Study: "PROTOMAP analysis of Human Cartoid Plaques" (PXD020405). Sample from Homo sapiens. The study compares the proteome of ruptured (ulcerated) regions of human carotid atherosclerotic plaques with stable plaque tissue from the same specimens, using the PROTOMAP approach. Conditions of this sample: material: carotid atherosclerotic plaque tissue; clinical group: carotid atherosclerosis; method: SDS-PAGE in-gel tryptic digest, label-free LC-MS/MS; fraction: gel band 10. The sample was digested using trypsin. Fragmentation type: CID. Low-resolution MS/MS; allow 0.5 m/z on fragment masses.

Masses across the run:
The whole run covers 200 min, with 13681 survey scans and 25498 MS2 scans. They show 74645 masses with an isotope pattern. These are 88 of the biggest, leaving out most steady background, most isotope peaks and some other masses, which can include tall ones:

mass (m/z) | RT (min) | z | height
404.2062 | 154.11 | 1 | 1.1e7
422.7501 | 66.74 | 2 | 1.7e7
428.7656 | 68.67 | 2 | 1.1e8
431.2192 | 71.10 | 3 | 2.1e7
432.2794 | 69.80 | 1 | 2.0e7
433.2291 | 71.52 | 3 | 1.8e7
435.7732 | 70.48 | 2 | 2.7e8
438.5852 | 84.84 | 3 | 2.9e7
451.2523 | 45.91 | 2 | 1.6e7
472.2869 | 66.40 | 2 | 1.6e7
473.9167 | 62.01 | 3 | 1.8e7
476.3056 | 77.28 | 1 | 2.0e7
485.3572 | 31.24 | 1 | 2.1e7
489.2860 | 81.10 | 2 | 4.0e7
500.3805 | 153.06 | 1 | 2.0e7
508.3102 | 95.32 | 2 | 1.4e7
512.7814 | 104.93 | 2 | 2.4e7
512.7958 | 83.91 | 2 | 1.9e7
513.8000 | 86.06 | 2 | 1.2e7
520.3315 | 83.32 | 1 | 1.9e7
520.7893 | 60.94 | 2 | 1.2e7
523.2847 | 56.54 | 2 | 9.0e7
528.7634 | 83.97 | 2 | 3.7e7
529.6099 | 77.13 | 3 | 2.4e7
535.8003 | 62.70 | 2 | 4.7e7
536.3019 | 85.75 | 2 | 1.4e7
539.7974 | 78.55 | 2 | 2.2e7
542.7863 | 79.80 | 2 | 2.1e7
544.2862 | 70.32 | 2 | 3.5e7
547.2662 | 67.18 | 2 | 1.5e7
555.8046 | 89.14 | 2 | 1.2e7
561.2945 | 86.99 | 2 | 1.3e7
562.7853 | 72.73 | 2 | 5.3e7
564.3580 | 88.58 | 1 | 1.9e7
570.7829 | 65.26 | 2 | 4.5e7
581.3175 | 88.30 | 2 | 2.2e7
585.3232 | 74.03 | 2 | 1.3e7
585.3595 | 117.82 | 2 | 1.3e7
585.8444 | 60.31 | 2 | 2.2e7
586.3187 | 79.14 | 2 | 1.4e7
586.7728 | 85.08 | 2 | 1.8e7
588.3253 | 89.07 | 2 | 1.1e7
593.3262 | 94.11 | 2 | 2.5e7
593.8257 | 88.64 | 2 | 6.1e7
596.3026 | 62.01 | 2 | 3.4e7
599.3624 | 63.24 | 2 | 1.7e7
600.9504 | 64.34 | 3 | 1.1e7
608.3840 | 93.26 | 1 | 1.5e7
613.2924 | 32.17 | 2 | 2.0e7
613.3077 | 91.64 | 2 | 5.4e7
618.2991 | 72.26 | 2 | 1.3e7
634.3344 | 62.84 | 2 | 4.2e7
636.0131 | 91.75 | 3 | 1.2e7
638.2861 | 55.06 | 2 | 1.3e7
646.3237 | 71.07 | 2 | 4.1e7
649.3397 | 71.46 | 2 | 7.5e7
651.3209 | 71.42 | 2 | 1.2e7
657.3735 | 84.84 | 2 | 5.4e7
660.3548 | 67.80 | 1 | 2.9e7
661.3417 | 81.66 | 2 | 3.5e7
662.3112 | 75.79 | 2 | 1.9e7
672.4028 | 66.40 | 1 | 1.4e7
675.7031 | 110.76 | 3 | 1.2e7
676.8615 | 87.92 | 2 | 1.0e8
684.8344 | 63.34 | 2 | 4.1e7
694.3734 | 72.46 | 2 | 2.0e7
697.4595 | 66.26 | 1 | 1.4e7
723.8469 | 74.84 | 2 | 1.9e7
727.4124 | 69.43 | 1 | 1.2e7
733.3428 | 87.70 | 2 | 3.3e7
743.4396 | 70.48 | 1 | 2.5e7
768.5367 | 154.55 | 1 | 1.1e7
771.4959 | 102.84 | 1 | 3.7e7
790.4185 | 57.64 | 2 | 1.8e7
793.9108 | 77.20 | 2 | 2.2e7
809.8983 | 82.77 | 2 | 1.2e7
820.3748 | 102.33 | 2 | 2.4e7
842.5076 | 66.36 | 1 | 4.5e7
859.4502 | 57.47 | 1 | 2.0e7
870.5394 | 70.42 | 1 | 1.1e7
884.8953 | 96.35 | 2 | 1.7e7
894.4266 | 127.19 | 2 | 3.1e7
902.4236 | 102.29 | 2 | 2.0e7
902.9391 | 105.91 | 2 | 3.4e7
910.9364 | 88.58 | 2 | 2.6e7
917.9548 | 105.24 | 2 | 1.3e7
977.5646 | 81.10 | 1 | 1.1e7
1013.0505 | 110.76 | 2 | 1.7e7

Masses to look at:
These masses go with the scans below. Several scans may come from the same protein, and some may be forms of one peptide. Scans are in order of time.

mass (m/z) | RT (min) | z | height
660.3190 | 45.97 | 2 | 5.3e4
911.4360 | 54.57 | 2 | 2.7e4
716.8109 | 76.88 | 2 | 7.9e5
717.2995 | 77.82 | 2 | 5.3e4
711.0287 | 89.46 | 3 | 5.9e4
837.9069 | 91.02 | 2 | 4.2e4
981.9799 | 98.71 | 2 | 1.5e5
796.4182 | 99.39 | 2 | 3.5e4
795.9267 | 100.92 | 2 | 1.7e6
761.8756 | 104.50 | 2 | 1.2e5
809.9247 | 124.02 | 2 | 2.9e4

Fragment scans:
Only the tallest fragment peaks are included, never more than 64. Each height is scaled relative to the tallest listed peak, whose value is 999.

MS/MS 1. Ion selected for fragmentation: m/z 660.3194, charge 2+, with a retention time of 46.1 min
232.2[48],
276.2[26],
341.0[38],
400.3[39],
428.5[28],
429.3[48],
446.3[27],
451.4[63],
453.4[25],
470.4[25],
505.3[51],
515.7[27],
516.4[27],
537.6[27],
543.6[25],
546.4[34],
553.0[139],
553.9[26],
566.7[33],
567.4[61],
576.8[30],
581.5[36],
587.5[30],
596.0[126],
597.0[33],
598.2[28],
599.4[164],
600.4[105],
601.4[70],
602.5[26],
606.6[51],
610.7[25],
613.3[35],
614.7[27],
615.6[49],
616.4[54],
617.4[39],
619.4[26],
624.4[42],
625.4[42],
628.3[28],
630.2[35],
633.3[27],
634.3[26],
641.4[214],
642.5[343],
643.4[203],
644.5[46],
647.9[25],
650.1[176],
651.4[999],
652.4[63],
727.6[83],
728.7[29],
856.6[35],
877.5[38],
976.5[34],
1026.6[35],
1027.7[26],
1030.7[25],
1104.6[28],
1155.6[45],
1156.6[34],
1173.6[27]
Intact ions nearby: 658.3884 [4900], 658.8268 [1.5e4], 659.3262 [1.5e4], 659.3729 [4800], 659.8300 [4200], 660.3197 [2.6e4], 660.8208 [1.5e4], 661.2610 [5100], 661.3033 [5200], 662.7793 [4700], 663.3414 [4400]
Top candidate: EC[+57.0215]C[+71.0371]EKPLLEK
Confidence: very likely
From: Albumin (ALB, P02768)
Peak labels: p-H2O^2 (651.4) | y5 (599.4) | y9^2 (596.0) | y6 (727.6) | b9-H2O (1155.6) | y5-H2O (581.5) | b8-H2O (1026.6) | y7 (856.6) | y6 M+1 (728.7) | y2 (276.2) | b8-H2O M+1 (1027.7)

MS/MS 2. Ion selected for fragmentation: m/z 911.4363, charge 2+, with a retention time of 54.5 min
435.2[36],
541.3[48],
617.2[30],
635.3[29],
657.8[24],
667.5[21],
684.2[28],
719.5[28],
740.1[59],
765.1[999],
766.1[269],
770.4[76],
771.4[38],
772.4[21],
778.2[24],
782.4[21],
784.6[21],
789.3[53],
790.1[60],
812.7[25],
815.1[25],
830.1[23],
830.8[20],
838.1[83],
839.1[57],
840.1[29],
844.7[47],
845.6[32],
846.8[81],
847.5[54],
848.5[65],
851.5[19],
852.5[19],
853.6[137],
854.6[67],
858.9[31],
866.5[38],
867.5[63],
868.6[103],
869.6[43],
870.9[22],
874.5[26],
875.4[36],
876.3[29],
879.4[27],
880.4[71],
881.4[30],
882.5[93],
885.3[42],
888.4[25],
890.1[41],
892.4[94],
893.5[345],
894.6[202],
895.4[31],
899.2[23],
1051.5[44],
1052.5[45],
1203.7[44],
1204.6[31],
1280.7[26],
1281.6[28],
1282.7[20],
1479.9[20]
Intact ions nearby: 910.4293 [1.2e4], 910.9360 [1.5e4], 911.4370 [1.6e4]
Top candidate: DKVFQGNFDNDTHRK selected as M+1
Confidence: near certain
From: EGF-like repeat and discoidin I-like domain-containing protein 3 (EDIL3, O43854)
Peak labels: y14^2 (853.6) | b14^2 (838.1) | y6 (770.4) | y7-H2O (867.5) | y4 (541.3) | y10 (1203.7) | b9 (1051.5) | y7 (885.3) | y10 M+1 (1204.6) | b11 (1280.7)

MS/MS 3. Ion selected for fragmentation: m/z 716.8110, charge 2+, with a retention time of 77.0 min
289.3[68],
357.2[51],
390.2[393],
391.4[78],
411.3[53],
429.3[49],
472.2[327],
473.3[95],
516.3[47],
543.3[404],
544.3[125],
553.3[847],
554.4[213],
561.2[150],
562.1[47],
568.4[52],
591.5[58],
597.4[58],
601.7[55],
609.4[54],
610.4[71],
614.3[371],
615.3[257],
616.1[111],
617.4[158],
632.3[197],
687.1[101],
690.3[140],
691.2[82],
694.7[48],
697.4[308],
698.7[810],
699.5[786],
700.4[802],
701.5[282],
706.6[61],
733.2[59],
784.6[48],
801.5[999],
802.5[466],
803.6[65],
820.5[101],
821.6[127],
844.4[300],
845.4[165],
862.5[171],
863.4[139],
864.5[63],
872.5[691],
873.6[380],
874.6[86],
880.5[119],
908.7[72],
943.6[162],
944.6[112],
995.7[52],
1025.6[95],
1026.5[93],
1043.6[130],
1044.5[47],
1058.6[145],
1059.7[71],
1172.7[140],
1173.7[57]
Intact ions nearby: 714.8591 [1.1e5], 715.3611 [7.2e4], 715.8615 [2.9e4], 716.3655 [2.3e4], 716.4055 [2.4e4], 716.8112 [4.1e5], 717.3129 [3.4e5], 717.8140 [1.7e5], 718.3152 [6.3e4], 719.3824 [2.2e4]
Top candidate: EMNDAATFYTNR
Confidence: near certain
From: Adenylyl cyclase-associated protein 2 (CAP2, P40123)
Peak labels: y6 (801.5) | y4 (553.3) | y5 (700.4) | y7 (872.5) | y6 M+1 (802.5) | b5-H2O (543.3) | y3 (390.2) | y7 M+1 (873.6) | b6-H2O (614.3) | b4-H2O or y8^2 (472.2) | y5 M+1 (701.5) | y4 M+1 (554.4) | b6 (632.3) | b8-H2O (862.5) | y8 (943.6) | b5 (561.2) | y9 (1058.6) | y10 (1172.7) | b9 (1043.6) | b8 (880.5) | y8 M+1 (944.6) | b9-H2O (1025.6) | y3 M+1 (391.4) | y9 M+1 (1059.7) | y2 (289.3) | b7 (733.2) | y10 M+1 (1173.7) | b3-H2O (357.2) | b5 M+1 (562.1) | b9 M+1 (1044.5)

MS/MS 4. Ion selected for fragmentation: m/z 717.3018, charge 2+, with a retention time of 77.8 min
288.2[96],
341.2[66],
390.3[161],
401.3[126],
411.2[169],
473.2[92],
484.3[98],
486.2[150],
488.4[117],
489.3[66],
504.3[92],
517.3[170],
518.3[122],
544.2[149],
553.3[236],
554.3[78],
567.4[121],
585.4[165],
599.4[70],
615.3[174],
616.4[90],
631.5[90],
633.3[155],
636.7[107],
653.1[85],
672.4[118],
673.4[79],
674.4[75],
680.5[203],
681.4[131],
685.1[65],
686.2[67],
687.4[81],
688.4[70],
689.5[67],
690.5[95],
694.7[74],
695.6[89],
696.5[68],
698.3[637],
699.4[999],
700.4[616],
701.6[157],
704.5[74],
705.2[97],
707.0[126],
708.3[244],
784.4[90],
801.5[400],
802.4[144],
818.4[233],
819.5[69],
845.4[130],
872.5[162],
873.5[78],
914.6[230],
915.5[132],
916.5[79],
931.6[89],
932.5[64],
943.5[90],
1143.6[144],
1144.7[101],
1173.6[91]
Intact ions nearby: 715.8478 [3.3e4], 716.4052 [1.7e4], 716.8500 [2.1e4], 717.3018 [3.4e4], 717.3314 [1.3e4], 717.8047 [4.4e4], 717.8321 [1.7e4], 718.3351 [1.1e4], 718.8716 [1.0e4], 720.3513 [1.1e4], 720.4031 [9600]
Against scan 3, the neutral mass is about 0.98 Da heavier. Shared peaks include that scan's y3, y4, y5, y6, y7 and y8.
Top candidate: EMN[+0.9840]DAATFYTNR
Confidence: near certain
From: Adenylyl cyclase-associated protein 2 (CAP2, P40123)
Peak labels: y5 (700.4) | y6 (801.5) | p-H2O^2 (708.3) | y4 (553.3) | b6-H2O (615.3) | y7 (872.5) | y3 (390.3) | y5 M+1 (701.6) | b6 (633.3) | b5-H2O (544.2) | y6 M+1 (802.4) | y6^2 (401.3) | b4-H2O (473.2) | y10 (1173.6) | y6-NH3 (784.4) | y8 (943.5) | b6-H2O M+1 (616.4) | y11^2 (653.1) | y7 M+1 (873.5) | y4 M+1 (554.3)

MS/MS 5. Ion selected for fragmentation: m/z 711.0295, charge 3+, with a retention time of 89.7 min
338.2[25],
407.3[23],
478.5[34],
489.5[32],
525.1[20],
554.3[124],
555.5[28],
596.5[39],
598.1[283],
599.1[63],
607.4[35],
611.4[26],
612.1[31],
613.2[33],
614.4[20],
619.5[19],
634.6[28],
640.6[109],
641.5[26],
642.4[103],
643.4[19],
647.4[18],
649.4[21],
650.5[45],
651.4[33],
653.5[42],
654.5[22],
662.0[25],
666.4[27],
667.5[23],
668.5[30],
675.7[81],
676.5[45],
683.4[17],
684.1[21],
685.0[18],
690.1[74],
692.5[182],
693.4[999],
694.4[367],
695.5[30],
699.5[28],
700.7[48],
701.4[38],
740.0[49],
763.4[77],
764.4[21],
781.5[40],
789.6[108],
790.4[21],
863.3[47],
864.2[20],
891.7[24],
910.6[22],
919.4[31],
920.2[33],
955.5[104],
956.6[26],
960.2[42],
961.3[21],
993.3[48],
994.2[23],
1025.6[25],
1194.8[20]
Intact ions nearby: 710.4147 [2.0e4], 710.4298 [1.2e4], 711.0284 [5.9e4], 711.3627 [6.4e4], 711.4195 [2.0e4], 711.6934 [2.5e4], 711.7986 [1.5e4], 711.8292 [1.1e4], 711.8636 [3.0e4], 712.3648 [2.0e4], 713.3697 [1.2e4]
Top candidate: LVHDKELAAEDEQVFLM[+15.9949]K
Confidence: near certain
From: Cytoplasmic dynein 1 light intermediate chain 2 (DYNC1LI2, O43237)
Peak labels: y4 (554.3) | y16^3 or y11-NH3^2 (640.6) | b14^2 (789.6) | b12^2 (675.7) | y6-H2O (763.4) | b13^2 (740.0) | y16^2 (960.2) | y5 (653.5) | y6 (781.5) | b9^2 (489.5) | y4 M+1 (555.5) | b11^2 (611.4) | y8 (1025.6) | y15^2 (891.7) | y3 (407.3) | y5 M+1 (654.5)

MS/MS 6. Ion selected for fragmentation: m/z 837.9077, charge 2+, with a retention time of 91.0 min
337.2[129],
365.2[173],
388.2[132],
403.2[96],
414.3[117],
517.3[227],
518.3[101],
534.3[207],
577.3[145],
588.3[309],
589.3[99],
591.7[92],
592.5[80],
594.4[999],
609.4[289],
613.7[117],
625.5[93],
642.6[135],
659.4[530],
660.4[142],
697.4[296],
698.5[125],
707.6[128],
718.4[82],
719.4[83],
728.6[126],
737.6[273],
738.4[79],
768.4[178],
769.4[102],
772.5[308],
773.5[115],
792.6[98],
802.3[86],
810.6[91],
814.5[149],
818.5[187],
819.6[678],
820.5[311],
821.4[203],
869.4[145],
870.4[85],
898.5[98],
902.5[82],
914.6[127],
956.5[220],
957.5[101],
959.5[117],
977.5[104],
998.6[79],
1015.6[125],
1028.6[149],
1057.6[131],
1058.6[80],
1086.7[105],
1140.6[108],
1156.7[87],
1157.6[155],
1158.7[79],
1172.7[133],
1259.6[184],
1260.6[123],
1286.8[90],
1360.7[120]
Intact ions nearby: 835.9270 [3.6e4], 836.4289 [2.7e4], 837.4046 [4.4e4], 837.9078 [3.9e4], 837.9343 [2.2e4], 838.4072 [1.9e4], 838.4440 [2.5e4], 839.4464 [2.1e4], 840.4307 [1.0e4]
Top candidate: not identified

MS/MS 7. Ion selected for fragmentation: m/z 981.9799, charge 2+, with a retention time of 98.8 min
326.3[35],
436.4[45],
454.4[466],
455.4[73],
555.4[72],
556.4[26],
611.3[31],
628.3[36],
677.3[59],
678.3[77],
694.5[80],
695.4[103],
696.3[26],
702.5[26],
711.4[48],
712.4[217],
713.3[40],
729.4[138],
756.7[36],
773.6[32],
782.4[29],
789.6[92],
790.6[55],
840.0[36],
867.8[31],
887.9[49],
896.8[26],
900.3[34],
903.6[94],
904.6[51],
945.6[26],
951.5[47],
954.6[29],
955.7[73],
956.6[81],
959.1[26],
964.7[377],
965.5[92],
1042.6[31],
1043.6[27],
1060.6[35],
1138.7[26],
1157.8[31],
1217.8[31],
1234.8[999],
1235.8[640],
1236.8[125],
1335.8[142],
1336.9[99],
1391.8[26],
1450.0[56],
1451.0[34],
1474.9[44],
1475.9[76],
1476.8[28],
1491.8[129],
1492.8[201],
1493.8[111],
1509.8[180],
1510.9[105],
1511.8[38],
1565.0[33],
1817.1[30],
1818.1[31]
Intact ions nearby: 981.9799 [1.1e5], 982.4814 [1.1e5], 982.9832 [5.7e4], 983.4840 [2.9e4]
Top candidate: GNIDNNTPYANSFTPPIK
Confidence: near certain
From: EGF-like repeat and discoidin I-like domain-containing protein 3 (EDIL3, O43854)
Peak labels: y11 (1234.8) | y11 M+1 (1235.8) | y4 (454.4) | b7-NH3 (712.4) | b14-NH3 (1492.8) | b14 (1509.8) | y12 (1335.8) | b7 (729.4) | b14-H2O (1491.8) | b14-NH3 M+1 (1493.8) | b14 M+1 (1510.9) | y12 M+1 (1336.9) | y8 (903.6) | y7 (789.6) | y9-H2O (956.6) | y4 M+1 (455.4) | y5 (555.4) | y7 M+1 (790.6) | y8 M+1 (904.6) | b7-H2O (711.4) | y4-H2O (436.4) | b7-NH3 M+1 (713.3) | b6 (628.3) | y15^2 (840.0) | b10 (1060.6) | b6-NH3 (611.3) | b10-H2O (1042.6) | b17 M+1 (1818.1) | b17 (1817.1) | y14^2 (782.4) | y16^2 (896.8) | y5 M+1 (556.4) | y6 (702.5) | b13-NH3 (1391.8)

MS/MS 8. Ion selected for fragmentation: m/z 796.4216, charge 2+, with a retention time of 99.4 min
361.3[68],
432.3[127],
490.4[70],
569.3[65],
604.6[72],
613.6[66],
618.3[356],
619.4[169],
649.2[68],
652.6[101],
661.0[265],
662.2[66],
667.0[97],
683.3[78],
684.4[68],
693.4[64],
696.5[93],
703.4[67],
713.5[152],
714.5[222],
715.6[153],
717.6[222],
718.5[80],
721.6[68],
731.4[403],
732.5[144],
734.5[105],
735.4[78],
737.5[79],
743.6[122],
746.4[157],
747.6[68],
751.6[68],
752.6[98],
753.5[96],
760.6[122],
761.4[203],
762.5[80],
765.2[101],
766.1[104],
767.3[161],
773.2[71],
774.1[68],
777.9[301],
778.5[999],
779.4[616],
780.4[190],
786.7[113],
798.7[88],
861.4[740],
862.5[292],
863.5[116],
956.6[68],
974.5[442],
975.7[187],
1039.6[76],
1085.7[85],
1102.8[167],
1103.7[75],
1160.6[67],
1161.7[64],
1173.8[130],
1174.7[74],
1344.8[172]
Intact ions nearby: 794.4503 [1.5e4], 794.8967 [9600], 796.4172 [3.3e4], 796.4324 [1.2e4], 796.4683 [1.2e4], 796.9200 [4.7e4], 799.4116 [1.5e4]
Top candidate: SALFAQLN[+0.9840]QGEAITK
Confidence: very likely
Other possibilities: SALFAQLNQ[+0.9840]GEAITK [long shot]
The doubt is over which residue is modified.
From: Adenylyl cyclase-associated protein 2 (CAP2, P40123)
Peak labels for the first candidate: y8 (861.4) | y9 (974.5) | b7 (731.4) | y6 or b6 (618.3) | y8 M+1 (862.5) | y12^2 (661.0) | y13^2 (717.6) | y9 M+1 (975.7) | y7 (746.4) | b7-H2O (713.5) | b7 M+1 (732.5) | y4 (432.3) | b5 (490.4) | y3 (361.3) | y7 M+1 (747.6) | a7 (703.4) | b11 (1160.6)

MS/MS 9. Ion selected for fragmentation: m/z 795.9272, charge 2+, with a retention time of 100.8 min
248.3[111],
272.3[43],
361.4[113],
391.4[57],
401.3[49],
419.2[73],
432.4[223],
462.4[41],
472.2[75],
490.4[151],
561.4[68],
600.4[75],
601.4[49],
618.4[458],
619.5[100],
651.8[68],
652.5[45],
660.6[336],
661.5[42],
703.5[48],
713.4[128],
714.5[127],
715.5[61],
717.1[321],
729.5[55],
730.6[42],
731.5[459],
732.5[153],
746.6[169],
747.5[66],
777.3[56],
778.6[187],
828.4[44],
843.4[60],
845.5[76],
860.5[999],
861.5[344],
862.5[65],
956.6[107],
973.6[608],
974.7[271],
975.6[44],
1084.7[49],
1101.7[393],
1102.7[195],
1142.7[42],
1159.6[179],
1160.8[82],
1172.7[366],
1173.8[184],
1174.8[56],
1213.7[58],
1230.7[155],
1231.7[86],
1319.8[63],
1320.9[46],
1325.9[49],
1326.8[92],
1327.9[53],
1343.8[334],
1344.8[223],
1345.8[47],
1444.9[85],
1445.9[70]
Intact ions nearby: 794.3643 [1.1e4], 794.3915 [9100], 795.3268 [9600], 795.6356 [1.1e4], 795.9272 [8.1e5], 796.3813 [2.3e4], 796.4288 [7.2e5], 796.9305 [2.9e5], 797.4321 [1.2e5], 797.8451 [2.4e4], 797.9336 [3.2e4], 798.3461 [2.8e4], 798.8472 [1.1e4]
Against scan 8, the neutral mass is about 0.99 Da lighter. The peaks in common include scan 8's b5, b7, y3, y4, y7, y12^2 and y13^2.
Top candidate: SALFAQLNQGEAITK
Confidence: near certain
From: Adenylyl cyclase-associated protein 2 (CAP2, P40123)
Peak labels: y8 (860.5) | y9 (973.6) | b7 (731.5) | y6 or b6 (618.4) | y10 (1101.7) | y11 (1172.7) | y8 M+1 (861.5) | y12^2 (660.6) | b13 (1343.8) | y13^2 (717.1) | y9 M+1 (974.7) | b13 M+1 (1344.8) | y4 (432.4) | y10 M+1 (1102.7) | y11 M+1 (1173.8) | b11 (1159.6) | y7 (746.6) | b12 (1230.7) | b7 M+1 (732.5) | b5 (490.4) | b7-H2O (713.4) | y3 (361.4) | y2 (248.3) | b9-NH3 or y9-NH3 (956.6) | b13-NH3 (1326.8) | b12 M+1 (1231.7) | b14 (1444.9) | b11 M+1 (1160.8) | b8 (845.5) | b5-H2O (472.2) | b4 (419.2) | b14 M+1 (1445.9) | y5 (561.4) | y7 M+1 (747.5) | y12 (1319.8) | y8-NH3 (843.4) | b12-NH3 (1213.7) | a4 (391.4) | y7-NH3 (729.5) | b13-NH3 M+1 (1327.9) | b13-H2O (1325.9) | b4-H2O (401.3) | y10-NH3 (1084.7) | a7 (703.5) | y12 M+1 (1320.9) | b3 (272.3) | b11-NH3 (1142.7) | a5 (462.4)

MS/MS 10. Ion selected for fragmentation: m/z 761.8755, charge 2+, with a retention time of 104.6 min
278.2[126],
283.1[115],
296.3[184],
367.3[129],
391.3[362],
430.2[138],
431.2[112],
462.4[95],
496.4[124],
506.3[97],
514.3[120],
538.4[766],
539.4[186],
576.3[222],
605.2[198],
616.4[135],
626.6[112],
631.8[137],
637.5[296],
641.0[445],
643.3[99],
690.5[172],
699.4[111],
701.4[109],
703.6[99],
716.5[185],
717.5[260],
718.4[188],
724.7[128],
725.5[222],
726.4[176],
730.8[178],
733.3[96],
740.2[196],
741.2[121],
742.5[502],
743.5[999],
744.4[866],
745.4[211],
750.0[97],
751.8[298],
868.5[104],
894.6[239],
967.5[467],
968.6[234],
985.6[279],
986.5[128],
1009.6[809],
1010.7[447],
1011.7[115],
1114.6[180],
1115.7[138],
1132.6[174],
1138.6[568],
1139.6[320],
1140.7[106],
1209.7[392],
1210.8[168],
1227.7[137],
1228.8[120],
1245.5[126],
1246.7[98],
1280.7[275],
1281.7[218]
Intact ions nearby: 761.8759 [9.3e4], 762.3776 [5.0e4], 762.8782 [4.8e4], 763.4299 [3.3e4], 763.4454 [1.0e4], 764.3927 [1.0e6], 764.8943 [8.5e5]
Top candidate: ELAAEDEQVFLMK
Confidence: near certain
From: Cytoplasmic dynein 1 light intermediate chain 2 (DYNC1LI2, O43237)
Peak labels: y8 (1009.6) | y4 (538.4) | y9 (1138.6) | b9-H2O (967.5) | y8 M+1 (1010.7) | y11^2 (641.0) | y10 (1209.7) | y3 (391.3) | y9 M+1 (1139.6) | y5 (637.5) | b9 (985.6) | y11 (1280.7) | y7 (894.6) | b9-H2O M+1 (968.6) | y11 M+1 (1281.7) | y4 M+1 (539.4) | b3-H2O (296.3) | b10-H2O (1114.6) | b10 (1132.6) | y10 M+1 (1210.8) | b10-H2O M+1 (1115.7) | b11-H2O (1227.7) | b4-H2O (367.3) | b9 M+1 (986.5) | b11 (1245.5) | y2 (278.2) | b5-H2O or y8-H2O^2 (496.4) | b11-H2O M+1 (1228.8) | b5 (514.3) | b8-H2O (868.5) | b11 M+1 (1246.7)

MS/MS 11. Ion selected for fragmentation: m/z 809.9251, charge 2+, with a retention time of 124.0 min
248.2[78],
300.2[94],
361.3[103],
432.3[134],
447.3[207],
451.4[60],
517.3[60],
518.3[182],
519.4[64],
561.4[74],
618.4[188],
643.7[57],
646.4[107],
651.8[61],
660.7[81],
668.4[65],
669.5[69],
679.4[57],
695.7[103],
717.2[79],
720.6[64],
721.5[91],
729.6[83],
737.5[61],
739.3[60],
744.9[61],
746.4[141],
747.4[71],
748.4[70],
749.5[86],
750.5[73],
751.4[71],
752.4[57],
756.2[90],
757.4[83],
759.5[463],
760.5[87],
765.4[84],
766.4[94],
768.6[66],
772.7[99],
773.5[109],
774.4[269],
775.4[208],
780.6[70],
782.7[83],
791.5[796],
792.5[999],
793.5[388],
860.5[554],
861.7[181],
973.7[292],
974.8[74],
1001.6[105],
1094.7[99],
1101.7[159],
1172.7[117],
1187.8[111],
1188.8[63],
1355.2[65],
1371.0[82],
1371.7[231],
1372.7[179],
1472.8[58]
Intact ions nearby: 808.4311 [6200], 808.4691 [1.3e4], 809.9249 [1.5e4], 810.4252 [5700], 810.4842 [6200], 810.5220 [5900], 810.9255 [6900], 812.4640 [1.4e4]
Against scan 9, the neutral mass is about 28.00 Da heavier. The peaks in common include scan 9's y5, y7, y8, y9, y10, y11, y12^2 and y13^2. Shifted by that mass: that scan's b3 to 300.2, b4 to 447.3, b5 to 518.3, b7 to 759.5, b11 to 1187.8.
Top candidate: [+27.9949]-SALFAQLNQGEAITK
Confidence: very likely
From: Adenylyl cyclase-associated protein 2 (CAP2, P40123)
Peak labels: y8 (860.5) | b7 (759.5) | y9 (973.7) | b13 (1371.7) | b4 (447.3) | y6 (618.4) | b5 (518.3) | y8 M+1 (861.7) | b13 M+1 (1372.7) | y10 (1101.7) | y7 (746.4) | y4 (432.3) | y11 (1172.7) | b11 (1187.8) | b6 (646.4) | b9 (1001.6) | y3 (361.3) | b3 (300.2) | b7 M+1 (760.5) | y12^2 (660.7) | y13^2 (717.2) | y2 (248.2) | y9 M+1 (974.8) | y5 (561.4) | y7 M+1 (747.4) | b5 M+1 (519.4) | b11 M+1 (1188.8) | b14 (1472.8)

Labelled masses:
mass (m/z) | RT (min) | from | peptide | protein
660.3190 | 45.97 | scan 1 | EC[+57.0215]C[+71.0371]EKPLLEK | ALB
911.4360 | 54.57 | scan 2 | DKVFQGNFDNDTHRK selected as M+1 | EDIL3
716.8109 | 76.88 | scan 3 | EMNDAATFYTNR | CAP2
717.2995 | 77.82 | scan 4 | EMN[+0.9840]DAATFYTNR | CAP2
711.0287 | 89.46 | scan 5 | LVHDKELAAEDEQVFLM[+15.9949]K | DYNC1LI2
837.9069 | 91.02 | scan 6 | unknown | -
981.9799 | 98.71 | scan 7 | GNIDNNTPYANSFTPPIK | EDIL3
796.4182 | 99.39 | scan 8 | SALFAQLN[+0.9840]QGEAITK (site uncertain) | CAP2
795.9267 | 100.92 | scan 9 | SALFAQLNQGEAITK | CAP2
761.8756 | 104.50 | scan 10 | ELAAEDEQVFLMK | DYNC1LI2
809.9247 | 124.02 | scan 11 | [+27.9949]-SALFAQLNQGEAITK | CAP2

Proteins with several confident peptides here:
- Scans 2 and 7: 2 peptides of EGF-like repeat and discoidin I-like domain-containing protein 3 (EDIL3, O43854). These scans cover residues 273-290 and 430-444 of its 480 residues.
- Scans 3, 4, 8, 9 and 11: 2 peptides of Adenylyl cyclase-associated protein 2 (CAP2, P40123). These scans cover residues 158-169 and 261-275 of its 477 residues.
- Scans 5 and 10: 2 peptides of Cytoplasmic dynein 1 light intermediate chain 2 (DYNC1LI2, O43237). These scans cover residues 348-365 of its 492 residues.